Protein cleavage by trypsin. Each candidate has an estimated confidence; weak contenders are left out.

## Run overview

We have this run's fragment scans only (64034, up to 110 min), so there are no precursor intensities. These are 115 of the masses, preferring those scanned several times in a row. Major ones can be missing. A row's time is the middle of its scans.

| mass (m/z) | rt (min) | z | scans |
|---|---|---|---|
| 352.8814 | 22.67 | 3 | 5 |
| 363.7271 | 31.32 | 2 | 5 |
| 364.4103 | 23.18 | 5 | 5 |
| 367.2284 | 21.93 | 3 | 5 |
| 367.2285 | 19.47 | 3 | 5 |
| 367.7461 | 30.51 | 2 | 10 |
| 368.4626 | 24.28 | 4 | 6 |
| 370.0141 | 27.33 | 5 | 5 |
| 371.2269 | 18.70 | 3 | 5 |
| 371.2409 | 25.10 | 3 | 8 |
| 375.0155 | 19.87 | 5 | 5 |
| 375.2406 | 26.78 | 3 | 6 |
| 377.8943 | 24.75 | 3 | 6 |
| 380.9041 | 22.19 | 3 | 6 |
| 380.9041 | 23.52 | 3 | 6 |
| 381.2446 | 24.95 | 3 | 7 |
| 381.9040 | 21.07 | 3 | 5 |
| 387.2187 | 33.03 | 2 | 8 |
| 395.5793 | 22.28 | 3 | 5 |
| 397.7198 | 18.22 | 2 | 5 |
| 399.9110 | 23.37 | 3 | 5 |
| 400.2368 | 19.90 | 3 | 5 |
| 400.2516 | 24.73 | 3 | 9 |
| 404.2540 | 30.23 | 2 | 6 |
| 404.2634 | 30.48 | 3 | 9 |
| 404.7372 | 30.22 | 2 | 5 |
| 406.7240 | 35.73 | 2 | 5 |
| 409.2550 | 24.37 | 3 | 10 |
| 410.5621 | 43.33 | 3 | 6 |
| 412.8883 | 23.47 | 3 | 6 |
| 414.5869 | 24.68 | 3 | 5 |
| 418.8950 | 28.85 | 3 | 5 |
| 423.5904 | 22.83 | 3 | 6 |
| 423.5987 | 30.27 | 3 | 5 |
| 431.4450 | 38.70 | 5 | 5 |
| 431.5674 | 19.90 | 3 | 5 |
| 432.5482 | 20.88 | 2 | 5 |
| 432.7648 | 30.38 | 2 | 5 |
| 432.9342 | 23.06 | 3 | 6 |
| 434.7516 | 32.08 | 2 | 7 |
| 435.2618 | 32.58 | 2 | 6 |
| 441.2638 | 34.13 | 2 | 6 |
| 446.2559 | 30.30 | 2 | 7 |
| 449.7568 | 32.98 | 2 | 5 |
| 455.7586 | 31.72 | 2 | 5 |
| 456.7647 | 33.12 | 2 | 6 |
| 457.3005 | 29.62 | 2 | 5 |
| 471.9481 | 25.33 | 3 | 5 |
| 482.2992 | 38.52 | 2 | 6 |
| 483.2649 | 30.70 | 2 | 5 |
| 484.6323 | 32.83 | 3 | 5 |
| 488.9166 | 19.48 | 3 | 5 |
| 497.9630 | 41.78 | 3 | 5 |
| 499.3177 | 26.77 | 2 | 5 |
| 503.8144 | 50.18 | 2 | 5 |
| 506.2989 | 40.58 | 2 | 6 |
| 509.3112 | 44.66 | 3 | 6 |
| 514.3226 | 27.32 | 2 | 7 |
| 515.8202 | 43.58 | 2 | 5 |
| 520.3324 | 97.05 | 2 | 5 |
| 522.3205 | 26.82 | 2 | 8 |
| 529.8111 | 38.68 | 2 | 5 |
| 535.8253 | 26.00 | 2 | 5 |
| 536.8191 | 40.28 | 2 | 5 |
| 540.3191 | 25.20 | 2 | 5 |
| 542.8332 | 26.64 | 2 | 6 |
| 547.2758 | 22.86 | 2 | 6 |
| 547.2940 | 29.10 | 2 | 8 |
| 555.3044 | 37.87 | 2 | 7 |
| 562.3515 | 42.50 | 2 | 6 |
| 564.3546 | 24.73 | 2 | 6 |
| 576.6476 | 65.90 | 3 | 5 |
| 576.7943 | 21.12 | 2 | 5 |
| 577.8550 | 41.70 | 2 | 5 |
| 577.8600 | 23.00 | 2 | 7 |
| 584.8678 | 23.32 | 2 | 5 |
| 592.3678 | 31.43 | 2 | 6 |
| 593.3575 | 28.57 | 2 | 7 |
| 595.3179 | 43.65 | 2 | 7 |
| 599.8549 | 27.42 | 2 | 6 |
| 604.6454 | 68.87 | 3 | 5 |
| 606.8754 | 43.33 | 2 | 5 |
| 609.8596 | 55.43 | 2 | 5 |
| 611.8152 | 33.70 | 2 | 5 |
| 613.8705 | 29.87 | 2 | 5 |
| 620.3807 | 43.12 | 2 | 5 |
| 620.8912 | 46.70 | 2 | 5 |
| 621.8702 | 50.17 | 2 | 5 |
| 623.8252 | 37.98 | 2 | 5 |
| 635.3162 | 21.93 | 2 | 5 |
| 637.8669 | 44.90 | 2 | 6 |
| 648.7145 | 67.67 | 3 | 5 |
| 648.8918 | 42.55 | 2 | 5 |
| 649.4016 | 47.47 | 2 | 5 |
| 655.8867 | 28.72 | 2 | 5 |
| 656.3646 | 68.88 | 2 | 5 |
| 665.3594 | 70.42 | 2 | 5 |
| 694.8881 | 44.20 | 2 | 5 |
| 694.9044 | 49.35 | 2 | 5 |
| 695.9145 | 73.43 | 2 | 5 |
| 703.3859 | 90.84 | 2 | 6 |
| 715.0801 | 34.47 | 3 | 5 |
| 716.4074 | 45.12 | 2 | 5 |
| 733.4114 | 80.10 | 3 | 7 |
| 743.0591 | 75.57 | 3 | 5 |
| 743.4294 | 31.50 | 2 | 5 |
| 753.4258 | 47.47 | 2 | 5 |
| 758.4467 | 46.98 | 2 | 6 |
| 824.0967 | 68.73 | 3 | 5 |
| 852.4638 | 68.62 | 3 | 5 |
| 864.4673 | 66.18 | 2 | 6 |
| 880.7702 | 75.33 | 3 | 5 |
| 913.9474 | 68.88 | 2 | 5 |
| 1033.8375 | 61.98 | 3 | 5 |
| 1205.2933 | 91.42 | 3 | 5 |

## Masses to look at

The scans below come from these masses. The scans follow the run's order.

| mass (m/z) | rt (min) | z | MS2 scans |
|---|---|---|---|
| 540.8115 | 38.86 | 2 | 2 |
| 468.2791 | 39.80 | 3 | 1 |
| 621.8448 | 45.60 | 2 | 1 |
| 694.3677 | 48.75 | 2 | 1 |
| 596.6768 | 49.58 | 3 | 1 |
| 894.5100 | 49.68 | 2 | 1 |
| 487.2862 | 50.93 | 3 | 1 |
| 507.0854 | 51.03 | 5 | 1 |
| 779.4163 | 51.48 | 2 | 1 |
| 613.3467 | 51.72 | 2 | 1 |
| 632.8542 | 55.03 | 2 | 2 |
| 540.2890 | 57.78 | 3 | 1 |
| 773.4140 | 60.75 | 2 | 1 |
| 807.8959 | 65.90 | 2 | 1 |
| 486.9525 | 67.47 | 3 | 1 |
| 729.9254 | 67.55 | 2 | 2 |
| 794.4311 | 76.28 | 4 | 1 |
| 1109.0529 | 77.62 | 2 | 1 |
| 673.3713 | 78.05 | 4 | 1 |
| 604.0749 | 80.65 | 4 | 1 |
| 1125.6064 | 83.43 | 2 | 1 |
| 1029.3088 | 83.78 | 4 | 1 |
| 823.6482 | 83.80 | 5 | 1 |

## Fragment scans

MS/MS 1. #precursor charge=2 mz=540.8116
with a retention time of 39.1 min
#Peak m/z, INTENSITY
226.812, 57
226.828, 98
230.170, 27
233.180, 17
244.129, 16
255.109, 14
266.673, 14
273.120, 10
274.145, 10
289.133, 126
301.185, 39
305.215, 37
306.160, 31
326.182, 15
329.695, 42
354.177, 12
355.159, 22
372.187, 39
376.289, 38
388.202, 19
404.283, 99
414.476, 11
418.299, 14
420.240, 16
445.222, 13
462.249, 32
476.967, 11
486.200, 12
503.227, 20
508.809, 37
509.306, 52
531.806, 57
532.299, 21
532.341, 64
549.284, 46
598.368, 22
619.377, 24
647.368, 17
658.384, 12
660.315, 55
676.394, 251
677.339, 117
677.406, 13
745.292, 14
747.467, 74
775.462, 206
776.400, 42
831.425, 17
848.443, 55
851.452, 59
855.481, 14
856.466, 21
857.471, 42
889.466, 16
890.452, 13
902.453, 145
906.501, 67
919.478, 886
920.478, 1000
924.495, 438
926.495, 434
Peaks accounted for: 306.160: y2 +MR; 462.249: y4 +GV; 549.284: y5 +S; 677.339: y6 +Q; 404.283: b1 +(tmtpro)-V; 532.341: b2 +Q; 619.377: b3 +S; 676.394: b4 +G; 775.462: b5 +V; 906.501: b6 +M; 289.133: y2-NH3; 388.202: y3-NH3; 445.222: y4-NH3; 660.315: y6-NH3; 658.384: b4-H2O; 376.289: a1; 747.467: a5; 531.806: parent-H2O(2+); 532.299: parent-NH3(2+); 244.129: int SGV; 255.109: int QSG-H2O; 273.120: int QSG; 372.187: int QSGV; 305.215: cleaved tag
Putative peptide: (tmtpro)-VQSGVMR 99%

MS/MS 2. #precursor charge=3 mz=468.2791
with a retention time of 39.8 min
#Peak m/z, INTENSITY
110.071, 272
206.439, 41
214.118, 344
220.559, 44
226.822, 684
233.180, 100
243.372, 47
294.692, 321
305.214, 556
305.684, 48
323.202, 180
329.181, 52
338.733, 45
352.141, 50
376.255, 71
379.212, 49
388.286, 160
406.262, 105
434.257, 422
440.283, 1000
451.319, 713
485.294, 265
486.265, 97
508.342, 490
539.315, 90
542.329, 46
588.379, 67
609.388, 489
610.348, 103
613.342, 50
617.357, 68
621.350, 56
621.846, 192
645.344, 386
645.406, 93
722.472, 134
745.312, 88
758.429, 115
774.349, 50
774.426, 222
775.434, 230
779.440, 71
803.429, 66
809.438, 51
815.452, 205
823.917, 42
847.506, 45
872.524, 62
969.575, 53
Peaks accounted for: 451.319: y1 +K(tmtpro); 588.379: y2 +H; 294.692: y2(2+); 645.406: y3 +G; 323.202: y3(2+); 872.524: y6 +GGL; 969.575: y7 +P; 485.294: y7(2+); 434.257: b1 +(tmtpro)-E; 645.344: b4 +PGG; 758.429: b5 +L; 815.452: b6 +G; 406.262: a1; 617.357: a4; 110.071: immonium H; 305.214: cleaved tag
Putative peptide: (tmtpro)-EPGGLGHK(tmtpro) 95%

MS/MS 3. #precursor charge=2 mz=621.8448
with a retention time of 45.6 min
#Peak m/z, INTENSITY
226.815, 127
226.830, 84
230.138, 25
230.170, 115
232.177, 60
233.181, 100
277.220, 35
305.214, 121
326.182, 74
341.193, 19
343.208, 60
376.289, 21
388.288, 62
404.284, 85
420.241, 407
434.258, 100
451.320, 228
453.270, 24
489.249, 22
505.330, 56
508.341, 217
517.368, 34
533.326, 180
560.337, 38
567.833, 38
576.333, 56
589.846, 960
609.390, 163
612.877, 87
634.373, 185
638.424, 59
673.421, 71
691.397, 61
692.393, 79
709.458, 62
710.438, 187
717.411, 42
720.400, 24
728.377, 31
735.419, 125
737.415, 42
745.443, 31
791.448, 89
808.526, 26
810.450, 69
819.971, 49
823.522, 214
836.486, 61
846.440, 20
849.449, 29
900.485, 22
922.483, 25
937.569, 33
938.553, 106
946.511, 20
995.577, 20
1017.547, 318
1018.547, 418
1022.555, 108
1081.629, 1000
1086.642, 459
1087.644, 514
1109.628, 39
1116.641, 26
Peaks accounted for: 343.208: y3 +PAR; 720.400: y6 +TLY; 791.448: y7 +A; 737.415: b4; 900.485: b5 +Y; 326.182: y3-NH3; 489.249: y4-NH3; 560.337: b3-CH4SO; 673.421: b4-CH4SO; 836.486: b5-CH4SO; 589.846: parent-CH4SO(2+); 305.214: cleaved tag
Putative peptide: (tmtpro)-M(ox)ATLYPAR 90%

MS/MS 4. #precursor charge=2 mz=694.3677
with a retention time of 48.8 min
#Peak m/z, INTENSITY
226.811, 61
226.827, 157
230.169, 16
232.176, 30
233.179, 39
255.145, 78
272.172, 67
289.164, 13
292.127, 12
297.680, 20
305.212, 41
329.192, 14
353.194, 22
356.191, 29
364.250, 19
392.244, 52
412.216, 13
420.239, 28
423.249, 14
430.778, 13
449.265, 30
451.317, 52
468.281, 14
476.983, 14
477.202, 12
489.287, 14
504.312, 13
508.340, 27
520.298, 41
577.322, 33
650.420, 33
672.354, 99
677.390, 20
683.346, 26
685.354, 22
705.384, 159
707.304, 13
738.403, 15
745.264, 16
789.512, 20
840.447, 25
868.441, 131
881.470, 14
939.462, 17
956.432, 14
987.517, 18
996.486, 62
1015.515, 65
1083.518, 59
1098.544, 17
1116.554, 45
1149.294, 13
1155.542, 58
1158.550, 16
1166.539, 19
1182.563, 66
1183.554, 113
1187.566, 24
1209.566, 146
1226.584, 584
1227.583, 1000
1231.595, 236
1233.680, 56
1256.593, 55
Peaks accounted for: 272.172: y2 +PR; 683.346: y5 +YFT; 939.462: y8 +AGQ; 996.486: y9 +G; 392.244: b1 +(tmtpro)-S; 449.265: b2 +G; 520.298: b3 +A; 577.322: b4 +G; 705.384: b5 +Q; 868.441: b6 +Y; 1015.515: b7 +F; 1116.554: b8 +T; 255.145: y2-NH3; 356.191: y3-NH3; 1098.544: b8-H2O; 364.250: a1; 677.390: a5; 840.447: a6; 987.517: a7; 685.354: parent-H2O(2+); 305.212: cleaved tag
Putative peptide: (tmtpro)-SGAGQYFTPR 99%

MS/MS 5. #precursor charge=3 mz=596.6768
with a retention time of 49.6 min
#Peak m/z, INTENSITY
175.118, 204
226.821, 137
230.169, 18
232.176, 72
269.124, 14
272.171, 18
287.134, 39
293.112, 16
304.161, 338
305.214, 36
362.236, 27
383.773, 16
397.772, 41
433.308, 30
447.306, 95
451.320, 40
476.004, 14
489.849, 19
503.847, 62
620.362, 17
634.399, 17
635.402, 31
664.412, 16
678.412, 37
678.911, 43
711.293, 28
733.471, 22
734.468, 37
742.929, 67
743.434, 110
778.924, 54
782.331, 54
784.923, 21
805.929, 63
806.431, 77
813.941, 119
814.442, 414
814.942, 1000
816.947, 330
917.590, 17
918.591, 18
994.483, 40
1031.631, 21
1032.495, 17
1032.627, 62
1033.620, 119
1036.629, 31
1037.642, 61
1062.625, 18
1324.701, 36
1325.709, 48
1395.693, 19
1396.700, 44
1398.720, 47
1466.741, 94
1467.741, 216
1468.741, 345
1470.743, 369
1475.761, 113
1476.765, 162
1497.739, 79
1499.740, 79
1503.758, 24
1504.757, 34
Peaks accounted for: 175.118: y1 +R; 304.161: y2 +E; 711.293: y5 +DYE; 782.331: y6 +A; 994.483: y8 +VI; 362.236: b1 +(tmtpro)-G; 397.772: b2(2+) +K(tmtpro); 447.306: b3(2+) +V; 503.847: b4(2+) +I; 678.412: b7(2+) +ADY; 742.929: b8(2+) +E; 287.134: y2-NH3; 305.214: cleaved tag; 678.911: b7(2+) isotope; 743.434: b8(2+) isotope
Putative peptide: (tmtpro)-GK(tmtpro)VIADYEER 99%

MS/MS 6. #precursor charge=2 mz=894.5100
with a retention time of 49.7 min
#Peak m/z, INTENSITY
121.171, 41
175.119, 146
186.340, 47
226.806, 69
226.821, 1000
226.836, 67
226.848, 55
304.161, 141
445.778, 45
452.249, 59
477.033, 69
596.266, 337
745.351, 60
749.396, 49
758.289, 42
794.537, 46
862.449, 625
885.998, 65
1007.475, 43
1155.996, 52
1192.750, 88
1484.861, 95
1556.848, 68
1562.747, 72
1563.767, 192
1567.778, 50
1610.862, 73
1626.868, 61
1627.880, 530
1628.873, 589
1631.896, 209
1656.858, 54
Peaks accounted for: 175.119: y1 +R; 304.161: y2 +E; 596.266: y4 +YE; 794.537: b2 +(tmtpro)-GK(tmtpro); 1192.750: b6; 1484.861: b8 +YE; 885.998: parent-NH3(2+)
Putative peptide: (tmtpro)-GK(tmtpro)VIADYEER 90%

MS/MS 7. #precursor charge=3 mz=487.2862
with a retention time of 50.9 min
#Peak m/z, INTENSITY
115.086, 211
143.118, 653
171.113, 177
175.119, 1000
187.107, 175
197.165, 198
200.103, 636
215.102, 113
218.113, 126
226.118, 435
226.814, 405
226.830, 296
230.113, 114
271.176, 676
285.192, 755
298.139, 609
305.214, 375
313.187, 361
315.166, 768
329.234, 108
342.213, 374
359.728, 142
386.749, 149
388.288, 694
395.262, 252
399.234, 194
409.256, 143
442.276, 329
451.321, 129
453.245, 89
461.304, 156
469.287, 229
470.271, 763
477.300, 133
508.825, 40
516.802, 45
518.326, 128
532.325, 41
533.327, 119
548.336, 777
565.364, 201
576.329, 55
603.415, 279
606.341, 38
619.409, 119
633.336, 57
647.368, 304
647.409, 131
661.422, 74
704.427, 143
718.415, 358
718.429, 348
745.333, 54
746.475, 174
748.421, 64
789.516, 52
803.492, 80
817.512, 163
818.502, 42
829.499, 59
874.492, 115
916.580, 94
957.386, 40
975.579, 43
Peaks accounted for: 218.113: y2 +QA; 315.166: y3 +P; 171.113: b2 +GI; 603.415: b3 +K(tmtpro); 359.728: b4(2+) +D; 817.512: b5 +V; 409.256: b5(2+); 916.580: b6 +V; 200.103: y2-H2O; 298.139: y3-NH3; 143.118: a2; 789.516: a5; 647.409: int K(tmtpro)DV; 661.422: int IK(tmtpro)D; 746.475: int K(tmtpro)DVV; 305.214: cleaved tag
Putative peptide: GIK(tmtpro)DVVTQPQA 99%

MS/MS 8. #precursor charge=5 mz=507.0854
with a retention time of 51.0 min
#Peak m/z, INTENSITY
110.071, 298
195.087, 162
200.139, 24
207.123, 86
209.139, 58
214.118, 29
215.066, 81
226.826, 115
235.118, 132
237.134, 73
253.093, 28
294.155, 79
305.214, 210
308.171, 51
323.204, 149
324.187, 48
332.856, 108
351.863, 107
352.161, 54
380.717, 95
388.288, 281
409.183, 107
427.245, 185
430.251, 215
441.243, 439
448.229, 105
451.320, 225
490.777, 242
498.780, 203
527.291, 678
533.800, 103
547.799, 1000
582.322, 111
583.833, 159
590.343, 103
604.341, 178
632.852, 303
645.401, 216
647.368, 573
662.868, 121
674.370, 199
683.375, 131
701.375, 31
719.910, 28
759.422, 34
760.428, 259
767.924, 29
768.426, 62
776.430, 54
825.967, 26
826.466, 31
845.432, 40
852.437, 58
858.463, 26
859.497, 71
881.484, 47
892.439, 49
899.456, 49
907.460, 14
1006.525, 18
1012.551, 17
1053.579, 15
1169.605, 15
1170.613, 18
Peaks accounted for: no ion series assigned
Putative peptide: unknown

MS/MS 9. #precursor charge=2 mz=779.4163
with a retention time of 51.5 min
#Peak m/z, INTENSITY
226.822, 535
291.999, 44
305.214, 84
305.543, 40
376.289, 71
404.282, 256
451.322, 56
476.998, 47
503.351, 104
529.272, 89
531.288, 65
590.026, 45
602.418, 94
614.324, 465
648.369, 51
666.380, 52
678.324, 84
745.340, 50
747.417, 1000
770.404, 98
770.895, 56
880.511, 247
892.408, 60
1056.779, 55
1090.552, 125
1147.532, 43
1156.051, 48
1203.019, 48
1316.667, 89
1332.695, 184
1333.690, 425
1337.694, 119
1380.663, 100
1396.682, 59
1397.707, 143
Peaks accounted for: 531.288: y5; 678.324: y6 +M(ox); 404.282: b1 +(tmtpro)-V; 503.351: b2 +V; 602.418: b3 +V; 880.511: b5 +YD; 614.324: y6-CH4SO; 1090.552: y10-CH4SO; 376.289: a1; 747.417: parent-CH4SO(2+); 770.404: parent-H2O(2+); 305.214: cleaved tag
Putative peptide: (tmtpro)-VVVYDM(ox)PGTTR 99%

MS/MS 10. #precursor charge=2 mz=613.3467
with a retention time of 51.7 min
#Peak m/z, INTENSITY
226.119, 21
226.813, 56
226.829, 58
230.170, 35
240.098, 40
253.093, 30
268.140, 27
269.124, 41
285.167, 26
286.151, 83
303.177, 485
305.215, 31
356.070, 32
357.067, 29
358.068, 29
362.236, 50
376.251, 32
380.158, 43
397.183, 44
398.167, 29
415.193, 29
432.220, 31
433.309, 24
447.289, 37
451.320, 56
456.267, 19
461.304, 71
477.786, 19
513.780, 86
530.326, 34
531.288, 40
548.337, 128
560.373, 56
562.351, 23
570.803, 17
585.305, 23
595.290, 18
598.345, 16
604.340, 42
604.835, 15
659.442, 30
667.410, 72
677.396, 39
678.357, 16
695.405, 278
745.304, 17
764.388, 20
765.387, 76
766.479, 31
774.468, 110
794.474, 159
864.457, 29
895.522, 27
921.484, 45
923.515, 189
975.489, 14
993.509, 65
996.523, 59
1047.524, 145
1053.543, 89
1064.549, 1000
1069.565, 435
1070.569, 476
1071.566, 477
Peaks accounted for: 303.177: y2 +QR; 432.220: y3 +E; 531.288: y4 +V; 678.357: y5 +F; 765.387: y6 +S; 864.457: y7 +V; 362.236: b1 +(tmtpro)-G; 461.304: b2 +V; 548.337: b3 +S; 695.405: b4 +F; 794.474: b5 +V; 923.515: b6 +E; 285.167: y2-H2O; 286.151: y2-NH3; 415.193: y3-NH3; 530.326: b3-H2O; 677.396: b4-H2O; 433.309: a2; 667.410: a4; 766.479: a5; 895.522: a6; 604.340: parent-H2O(2+); 604.835: parent-NH3(2+); 305.215: cleaved tag
Putative peptide: (tmtpro)-GVSFVEQR 99%

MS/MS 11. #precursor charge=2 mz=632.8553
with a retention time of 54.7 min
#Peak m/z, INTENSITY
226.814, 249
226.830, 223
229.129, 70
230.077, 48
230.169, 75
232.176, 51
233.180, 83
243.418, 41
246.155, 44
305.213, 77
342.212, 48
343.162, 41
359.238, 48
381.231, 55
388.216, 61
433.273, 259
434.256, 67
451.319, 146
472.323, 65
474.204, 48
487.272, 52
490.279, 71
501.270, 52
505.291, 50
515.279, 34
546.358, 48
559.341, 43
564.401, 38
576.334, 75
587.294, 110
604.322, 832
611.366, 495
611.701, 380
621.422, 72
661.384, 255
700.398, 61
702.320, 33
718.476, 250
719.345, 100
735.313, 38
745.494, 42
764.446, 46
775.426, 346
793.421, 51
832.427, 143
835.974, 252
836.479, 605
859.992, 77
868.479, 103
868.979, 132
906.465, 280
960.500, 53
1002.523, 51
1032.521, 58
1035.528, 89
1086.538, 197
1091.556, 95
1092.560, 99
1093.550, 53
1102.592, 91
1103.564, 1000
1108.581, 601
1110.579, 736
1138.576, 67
Peaks accounted for: 246.155: y2 +AR; 359.238: y3 +I; 490.279: y4 +M; 604.322: y5 +N; 719.345: y6 +D; 832.427: y7 +I; 433.273: b1 +(tmtpro)-Q; 546.358: b2 +I; 661.384: b3 +D; 775.426: b4 +N; 906.465: b5 +M; 229.129: y2-NH3; 342.212: y3-NH3; 587.294: y5-NH3; 702.320: y6-NH3; 1002.523: b6-NH3; 343.162: int IDN; 474.204: int IDNM; 305.213: cleaved tag
Putative peptide: (tmtpro)-QIDNMIAR 99%

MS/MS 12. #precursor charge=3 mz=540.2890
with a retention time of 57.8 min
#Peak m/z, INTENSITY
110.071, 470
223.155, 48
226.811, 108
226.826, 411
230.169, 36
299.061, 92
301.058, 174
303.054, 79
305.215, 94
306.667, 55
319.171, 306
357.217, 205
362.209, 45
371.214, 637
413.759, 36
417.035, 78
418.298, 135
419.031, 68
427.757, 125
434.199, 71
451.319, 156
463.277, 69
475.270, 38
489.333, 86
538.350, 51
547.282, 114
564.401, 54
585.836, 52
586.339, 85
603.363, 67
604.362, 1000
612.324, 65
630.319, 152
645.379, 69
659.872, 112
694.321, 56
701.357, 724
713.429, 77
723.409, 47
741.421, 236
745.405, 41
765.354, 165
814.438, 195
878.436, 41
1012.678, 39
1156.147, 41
Peaks accounted for: 319.171: y3 +SGR; 434.199: y4 +D; 547.282: y5 +L; 694.321: y6 +M(ox); 765.354: y7 +A; 878.436: y8 +I; 418.298: b1 +(tmtpro)-I; 489.333: b2 +A; 604.362: b3 +D; 741.421: b4 +H; 371.214: b4(2+); 427.757: b5(2+) +I; 463.277: b6(2+) +A; 630.319: y6-CH4SO; 701.357: y7-CH4SO; 814.438: y8-CH4SO; 723.409: b4-H2O; 362.209: b4-H2O(2+); 713.429: a4; 110.071: immonium H; 305.215: cleaved tag
Putative peptide: (tmtpro)-IADHIAM(ox)LDSGR 99%

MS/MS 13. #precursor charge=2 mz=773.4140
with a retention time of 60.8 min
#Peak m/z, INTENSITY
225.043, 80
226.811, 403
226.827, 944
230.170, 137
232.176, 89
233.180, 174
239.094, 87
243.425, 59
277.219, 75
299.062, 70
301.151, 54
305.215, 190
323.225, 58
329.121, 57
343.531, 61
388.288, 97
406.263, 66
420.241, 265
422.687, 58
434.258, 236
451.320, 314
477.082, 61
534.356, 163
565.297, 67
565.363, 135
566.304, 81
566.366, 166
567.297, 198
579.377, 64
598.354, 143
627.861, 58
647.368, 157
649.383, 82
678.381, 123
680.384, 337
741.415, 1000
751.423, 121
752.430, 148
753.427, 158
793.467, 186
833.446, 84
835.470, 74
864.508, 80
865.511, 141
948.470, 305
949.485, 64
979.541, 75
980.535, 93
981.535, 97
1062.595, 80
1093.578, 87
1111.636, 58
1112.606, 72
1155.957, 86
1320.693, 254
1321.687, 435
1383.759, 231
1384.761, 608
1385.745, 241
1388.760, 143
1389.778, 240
Peaks accounted for: 451.320: y1 +K(tmtpro); 598.354: y2 +M(ox); 420.241: b1 +(tmtpro)-D; 647.368: b3 +IN; 833.446: b4 +W; 948.470: b5 +D; 534.356: y2-CH4SO; 649.383: y3-CH4SO; 1062.595: y6-CH4SO; 741.415: parent-CH4SO(2+); 305.215: cleaved tag
Putative peptide: (tmtpro)-DINWDM(ox)K(tmtpro) 90%

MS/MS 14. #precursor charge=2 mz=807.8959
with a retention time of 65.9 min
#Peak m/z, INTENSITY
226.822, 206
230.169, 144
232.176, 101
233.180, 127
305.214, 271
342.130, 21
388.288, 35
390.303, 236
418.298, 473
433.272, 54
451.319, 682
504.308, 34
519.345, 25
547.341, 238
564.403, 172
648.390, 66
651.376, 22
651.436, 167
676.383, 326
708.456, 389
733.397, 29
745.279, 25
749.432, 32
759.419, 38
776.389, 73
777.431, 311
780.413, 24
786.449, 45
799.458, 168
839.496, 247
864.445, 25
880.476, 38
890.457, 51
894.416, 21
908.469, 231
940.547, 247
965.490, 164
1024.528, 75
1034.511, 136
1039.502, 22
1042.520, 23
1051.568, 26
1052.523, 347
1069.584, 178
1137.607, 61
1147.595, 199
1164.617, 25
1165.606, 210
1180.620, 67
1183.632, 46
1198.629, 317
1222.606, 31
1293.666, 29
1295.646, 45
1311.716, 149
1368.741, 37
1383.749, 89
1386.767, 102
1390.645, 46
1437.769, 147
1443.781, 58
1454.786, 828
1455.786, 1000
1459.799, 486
Peaks accounted for: no ion series assigned
Putative peptide: no reliable match

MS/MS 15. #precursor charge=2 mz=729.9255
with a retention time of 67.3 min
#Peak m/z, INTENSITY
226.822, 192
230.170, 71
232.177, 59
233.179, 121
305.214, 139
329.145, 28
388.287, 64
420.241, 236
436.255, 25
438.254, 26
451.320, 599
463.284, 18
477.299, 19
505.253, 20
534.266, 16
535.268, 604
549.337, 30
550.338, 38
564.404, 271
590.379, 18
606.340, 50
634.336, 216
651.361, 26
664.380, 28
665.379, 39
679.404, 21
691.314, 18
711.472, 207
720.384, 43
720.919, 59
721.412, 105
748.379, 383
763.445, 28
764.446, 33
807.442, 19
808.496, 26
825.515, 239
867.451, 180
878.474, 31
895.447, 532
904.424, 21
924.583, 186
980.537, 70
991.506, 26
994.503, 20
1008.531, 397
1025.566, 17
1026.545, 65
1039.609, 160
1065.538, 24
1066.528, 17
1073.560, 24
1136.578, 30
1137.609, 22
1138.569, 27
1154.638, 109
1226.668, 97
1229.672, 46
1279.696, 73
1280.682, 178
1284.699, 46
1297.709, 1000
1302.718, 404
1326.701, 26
Peaks accounted for: 451.320: y1 +K(tmtpro); 564.404: y2 +L; 711.472: y3 +F; 825.515: y4 +N; 924.583: y5 +V; 1039.609: y6 +D; 420.241: b1 +(tmtpro)-D; 535.268: b2 +D; 634.336: b3 +V; 748.379: b4 +N; 895.447: b5 +F; 1008.531: b6 +L; 991.506: b6-NH3; 606.340: a3; 720.384: a4; 867.451: a5; 980.537: a6; 720.919: parent-H2O(2+); 721.412: parent-NH3(2+); 329.145: int DVN; 305.214: cleaved tag
Putative peptide: (tmtpro)-DDVNFLK(tmtpro) 99%

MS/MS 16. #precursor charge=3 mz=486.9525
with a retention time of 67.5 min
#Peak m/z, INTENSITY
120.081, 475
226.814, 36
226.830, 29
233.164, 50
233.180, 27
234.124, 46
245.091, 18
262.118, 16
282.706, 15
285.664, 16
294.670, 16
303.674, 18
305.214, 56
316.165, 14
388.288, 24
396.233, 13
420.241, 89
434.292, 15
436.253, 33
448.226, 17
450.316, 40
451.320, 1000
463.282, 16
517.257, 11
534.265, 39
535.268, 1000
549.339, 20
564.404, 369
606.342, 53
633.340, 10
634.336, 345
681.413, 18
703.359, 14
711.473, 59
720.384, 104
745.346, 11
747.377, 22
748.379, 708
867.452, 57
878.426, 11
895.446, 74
The same neutral mass as scan 15, in a different charge state and at about the same time. The peaks in common include that scan's b1, b2, b3, b4, b5, y1, y2 and y3.
Peaks accounted for: 451.320: y1 +K(tmtpro); 564.404: y2 +L; 282.706: y2(2+); 711.473: y3 +F; 420.241: b1 +(tmtpro)-D; 535.268: b2 +D; 634.336: b3 +V; 748.379: b4 +N; 895.446: b5 +F; 434.292: y1-NH3; 517.257: b2-H2O; 878.426: b5-NH3; 606.342: a3; 720.384: a4; 867.452: a5; 234.124: int NF-CO; 262.118: int NF; 120.081: immonium F; 305.214: cleaved tag
Putative peptide: (tmtpro)-DDVNFLK(tmtpro) 99%

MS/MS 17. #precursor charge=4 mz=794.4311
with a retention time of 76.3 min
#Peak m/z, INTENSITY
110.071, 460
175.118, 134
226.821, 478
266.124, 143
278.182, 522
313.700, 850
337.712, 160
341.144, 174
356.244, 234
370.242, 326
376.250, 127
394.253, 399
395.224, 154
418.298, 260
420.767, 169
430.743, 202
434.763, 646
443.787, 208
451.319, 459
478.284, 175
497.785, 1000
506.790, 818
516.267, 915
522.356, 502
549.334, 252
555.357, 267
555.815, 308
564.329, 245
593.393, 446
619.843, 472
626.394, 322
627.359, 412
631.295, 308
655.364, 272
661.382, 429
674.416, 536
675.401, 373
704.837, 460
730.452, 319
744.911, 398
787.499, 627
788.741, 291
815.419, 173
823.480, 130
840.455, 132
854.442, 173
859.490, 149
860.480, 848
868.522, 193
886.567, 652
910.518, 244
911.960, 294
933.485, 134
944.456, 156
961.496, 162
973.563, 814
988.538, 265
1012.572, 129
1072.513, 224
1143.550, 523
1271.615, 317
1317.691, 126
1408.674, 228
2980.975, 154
Peaks accounted for: 451.319: y1 +K(tmtpro); 522.356: y2 +A; 593.393: y3 +A; 730.452: y4 +H; 859.490: y5 +E; 988.538: y6 +E; 1317.691: y9 +ETV; 854.442: y12(2+) +YVQ; 911.960: y13(2+) +D; 961.496: y14(2+) +V; 418.298: b1 +(tmtpro)-L; 555.357: b2 +H; 278.182: b2(2+); 626.394: b3 +A; 313.700: b3(2+); 370.242: b4(2+) +L; 868.522: b5 +E; 434.763: b5(2+); 478.284: b6(2+) +S; 1012.572: b7 +G; 506.790: b7(2+); 627.359: b9(2+) +IQ; 497.785: b7-H2O(2+); 110.071: immonium H
Putative peptide: (tmtpro)-LHALESGIQVDYVQETVEEHAAK(tmtpro) 99%

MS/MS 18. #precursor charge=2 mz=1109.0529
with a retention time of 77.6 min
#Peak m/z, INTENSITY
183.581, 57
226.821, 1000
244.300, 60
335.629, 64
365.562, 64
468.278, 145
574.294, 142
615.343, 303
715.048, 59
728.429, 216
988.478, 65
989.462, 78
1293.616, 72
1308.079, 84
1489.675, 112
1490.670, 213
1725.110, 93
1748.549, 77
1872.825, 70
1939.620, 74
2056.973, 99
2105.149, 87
Peaks accounted for: 574.294: y5; 988.478: y9; 1489.675: y14; 468.278: b1 +(tmtpro)-Y; 615.343: b2 +F; 728.429: b3 +L
Putative peptide: (tmtpro)-YFLPTSTDELGDVEGNR 90%

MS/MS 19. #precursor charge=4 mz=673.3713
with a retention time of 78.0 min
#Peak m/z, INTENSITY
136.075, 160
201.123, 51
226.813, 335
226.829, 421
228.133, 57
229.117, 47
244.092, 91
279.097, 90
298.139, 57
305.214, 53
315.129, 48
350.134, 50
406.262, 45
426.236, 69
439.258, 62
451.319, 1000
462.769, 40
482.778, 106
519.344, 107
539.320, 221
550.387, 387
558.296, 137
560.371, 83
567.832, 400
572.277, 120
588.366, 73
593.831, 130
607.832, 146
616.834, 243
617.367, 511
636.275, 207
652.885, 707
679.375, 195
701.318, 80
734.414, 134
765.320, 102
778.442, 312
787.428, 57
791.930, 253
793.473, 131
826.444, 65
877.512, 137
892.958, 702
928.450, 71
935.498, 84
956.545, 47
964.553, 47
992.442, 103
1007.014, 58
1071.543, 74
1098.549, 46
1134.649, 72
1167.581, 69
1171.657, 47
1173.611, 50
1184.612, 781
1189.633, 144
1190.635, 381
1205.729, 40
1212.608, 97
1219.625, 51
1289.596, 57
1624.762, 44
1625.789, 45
Peaks accounted for: 451.319: y1 +K(tmtpro); 550.387: y2 +V; 793.473: y4 +DQ; 558.296: y17(4+); 426.236: b4(2+); 964.553: b5 +I; 482.778: b5(2+); 539.320: b6(2+) +I; 1134.649: b7 +G; 567.832: b7(2+); 617.367: b8(2+) +V; 652.885: b9(2+) +A; 734.414: b10(2+) +Y; 791.930: b11(2+) +D; 892.958: b13(2+) +SD; 1007.014: b15(2+) +ID; 826.444: b12-H2O(2+); 201.123: int DI-CO; 228.133: int QV; 229.117: int DI; 244.092: int NE; 279.097: int YD; 350.134: int AYD; 136.075: immonium Y; 305.214: cleaved tag
Putative peptide: (tmtpro)-RNEFIIGVAYDSDIDQVK(tmtpro) 99%

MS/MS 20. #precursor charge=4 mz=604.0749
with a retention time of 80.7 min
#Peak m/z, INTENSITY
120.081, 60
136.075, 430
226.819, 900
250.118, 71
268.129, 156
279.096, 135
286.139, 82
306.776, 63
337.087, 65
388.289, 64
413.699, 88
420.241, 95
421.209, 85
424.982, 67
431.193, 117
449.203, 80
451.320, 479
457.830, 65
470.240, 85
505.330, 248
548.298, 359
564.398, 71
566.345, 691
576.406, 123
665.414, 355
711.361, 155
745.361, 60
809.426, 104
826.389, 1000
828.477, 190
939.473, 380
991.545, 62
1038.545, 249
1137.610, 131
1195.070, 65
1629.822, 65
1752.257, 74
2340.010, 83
Peaks accounted for: 451.320: y1 +K(tmtpro); 566.345: y2 +D; 665.414: y3 +V; 828.477: y4 +Y; 991.545: y5 +Y; 420.241: b1 +(tmtpro)-D; 548.298: b3 +GA; 711.361: b4 +Y; 826.389: b5 +D; 939.473: b6 +L; 1038.545: b7 +V; 1137.610: b8 +V; 268.129: int PST-H2O; 279.096: int YD; 286.139: int PST; 449.203: int PSTY; 136.075: immonium Y
Putative peptide: (tmtpro)-DGAYDLVVPSTYYVDK(tmtpro) 99%

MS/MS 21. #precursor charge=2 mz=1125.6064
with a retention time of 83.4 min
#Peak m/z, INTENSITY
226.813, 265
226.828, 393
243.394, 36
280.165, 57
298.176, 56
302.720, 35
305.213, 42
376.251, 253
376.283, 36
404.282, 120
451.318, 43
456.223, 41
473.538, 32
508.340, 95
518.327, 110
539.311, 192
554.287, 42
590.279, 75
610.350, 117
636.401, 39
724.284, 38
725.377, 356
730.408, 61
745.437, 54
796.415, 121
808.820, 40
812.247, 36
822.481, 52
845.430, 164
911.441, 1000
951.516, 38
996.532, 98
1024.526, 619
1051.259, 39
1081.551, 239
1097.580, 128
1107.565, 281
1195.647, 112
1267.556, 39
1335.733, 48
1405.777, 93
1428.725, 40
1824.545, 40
Peaks accounted for: 451.318: y1 +K(tmtpro); 508.340: y2 +G; 636.401: y3 +Q; 822.481: y4 +W; 951.516: y5 +E; 1195.647: y7 +PF; 1405.777: y9 +PL; 404.282: b1 +(tmtpro)-V; 518.327: b2 +N; 730.408: b4 +PD; 845.430: b5 +D; 1428.725: b10; 1081.551: y6-NH3; 376.283: a1; 305.213: cleaved tag
Putative peptide: (tmtpro)-VNPDDPLPFEWQGK(tmtpro) 99%

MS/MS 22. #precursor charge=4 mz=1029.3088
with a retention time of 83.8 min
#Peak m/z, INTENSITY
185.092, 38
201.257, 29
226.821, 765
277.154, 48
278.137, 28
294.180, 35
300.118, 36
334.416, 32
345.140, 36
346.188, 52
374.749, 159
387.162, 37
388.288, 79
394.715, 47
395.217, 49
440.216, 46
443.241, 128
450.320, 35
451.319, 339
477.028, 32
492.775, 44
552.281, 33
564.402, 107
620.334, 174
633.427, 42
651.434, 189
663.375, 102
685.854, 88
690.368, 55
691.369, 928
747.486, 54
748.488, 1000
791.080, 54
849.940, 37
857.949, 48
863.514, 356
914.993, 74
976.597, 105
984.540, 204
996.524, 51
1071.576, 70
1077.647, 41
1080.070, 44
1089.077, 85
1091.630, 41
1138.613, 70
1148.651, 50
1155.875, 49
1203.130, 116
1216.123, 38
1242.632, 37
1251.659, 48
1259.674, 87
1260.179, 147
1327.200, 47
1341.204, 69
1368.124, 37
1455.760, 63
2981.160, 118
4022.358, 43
Peaks accounted for: 451.319: y1 +K(tmtpro); 564.402: y2 +I; 651.434: y3 +S; 748.488: y4 +P; 374.749: y4(2+); 863.514: y5 +D; 976.597: y6 +I; 1077.647: y7 +T; 1251.659: y30(3+); 620.334: b4; 691.369: b5 +A; 984.540: b8 +PPV; 1071.576: b9 +S; 1242.632: b11 +GN; 1089.077: b17(2+); 1138.613: b18(2+) +V; 1203.130: b19(2+) +E; 1259.674: b20(2+) +L; 1341.204: b21(2+) +Y; 633.427: y3-H2O; 1080.070: b17-H2O(2+); 663.375: a5; 185.092: int PS; 277.154: int LY; 294.180: int PPV; 300.118: int DPS; 345.140: int DQT; 387.162: int SGNQ; 552.281: int PPVSGN; 1260.179: b20(2+) isotope
Putative peptide: (tmtpro)-GSGNAPPVSGNQGETSK(tmtpro)VELYIDQTIDPSIK(tmtpro) 99%

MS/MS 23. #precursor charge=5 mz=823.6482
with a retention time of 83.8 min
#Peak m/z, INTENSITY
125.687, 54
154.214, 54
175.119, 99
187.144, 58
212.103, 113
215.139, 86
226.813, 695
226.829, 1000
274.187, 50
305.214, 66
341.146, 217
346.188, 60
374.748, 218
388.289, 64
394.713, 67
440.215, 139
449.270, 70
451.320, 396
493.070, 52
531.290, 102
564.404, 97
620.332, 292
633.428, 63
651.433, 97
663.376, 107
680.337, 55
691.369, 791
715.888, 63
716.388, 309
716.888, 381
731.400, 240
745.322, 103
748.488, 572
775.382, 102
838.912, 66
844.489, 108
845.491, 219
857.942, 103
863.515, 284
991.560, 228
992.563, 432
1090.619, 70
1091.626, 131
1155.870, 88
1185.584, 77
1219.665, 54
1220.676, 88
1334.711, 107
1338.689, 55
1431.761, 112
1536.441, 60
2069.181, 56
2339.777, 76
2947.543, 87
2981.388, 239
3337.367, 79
The same neutral mass as scan 22, in a different charge state and at about the same time. The peaks in common include that scan's b4, b5, y1, y2, y3, y4, y4(2+) and y5.
Peaks accounted for: 451.320: y1 +K(tmtpro); 564.404: y2 +I; 651.433: y3 +S; 748.488: y4 +P; 374.748: y4(2+); 863.515: y5 +D; 449.270: b2 +(tmtpro)-GS; 620.332: b4 +GN; 691.369: b5 +A; 633.428: y3-H2O; 663.376: a5; 305.214: cleaved tag
Putative peptide: (tmtpro)-GSGNAPPVSGNQGETSK(tmtpro)VELYIDQTIDPSIK(tmtpro) 90%

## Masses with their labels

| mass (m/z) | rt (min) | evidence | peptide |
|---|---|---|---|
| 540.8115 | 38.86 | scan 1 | (tmtpro)-VQSGVMR |
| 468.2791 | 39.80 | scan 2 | (tmtpro)-EPGGLGHK(tmtpro) |
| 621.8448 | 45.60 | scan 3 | (tmtpro)-M(ox)ATLYPAR |
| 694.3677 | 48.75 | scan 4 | (tmtpro)-SGAGQYFTPR |
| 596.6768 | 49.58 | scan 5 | (tmtpro)-GK(tmtpro)VIADYEER |
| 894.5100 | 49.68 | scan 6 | (tmtpro)-GK(tmtpro)VIADYEER |
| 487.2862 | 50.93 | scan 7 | GIK(tmtpro)DVVTQPQA |
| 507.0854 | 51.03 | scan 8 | no label |
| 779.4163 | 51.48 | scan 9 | (tmtpro)-VVVYDM(ox)PGTTR |
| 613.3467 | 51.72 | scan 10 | (tmtpro)-GVSFVEQR |
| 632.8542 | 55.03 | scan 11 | (tmtpro)-QIDNMIAR |
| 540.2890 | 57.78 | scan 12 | (tmtpro)-IADHIAM(ox)LDSGR |
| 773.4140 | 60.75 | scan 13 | (tmtpro)-DINWDM(ox)K(tmtpro) |
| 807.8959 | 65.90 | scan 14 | no label |
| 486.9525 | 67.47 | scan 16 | (tmtpro)-DDVNFLK(tmtpro) |
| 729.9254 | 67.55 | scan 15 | (tmtpro)-DDVNFLK(tmtpro) |
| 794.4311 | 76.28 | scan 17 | (tmtpro)-LHALESGIQVDYVQETVEEHAAK(tmtpro) |
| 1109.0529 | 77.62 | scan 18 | (tmtpro)-YFLPTSTDELGDVEGNR |
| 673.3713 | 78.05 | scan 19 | (tmtpro)-RNEFIIGVAYDSDIDQVK(tmtpro) |
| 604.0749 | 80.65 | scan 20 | (tmtpro)-DGAYDLVVPSTYYVDK(tmtpro) |
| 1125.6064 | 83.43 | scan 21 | (tmtpro)-VNPDDPLPFEWQGK(tmtpro) |
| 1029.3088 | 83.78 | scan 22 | (tmtpro)-GSGNAPPVSGNQGETSK(tmtpro)VELYIDQTIDPSIK(tmtpro) |
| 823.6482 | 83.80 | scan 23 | (tmtpro)-GSGNAPPVSGNQGETSK(tmtpro)VELYIDQTIDPSIK(tmtpro) |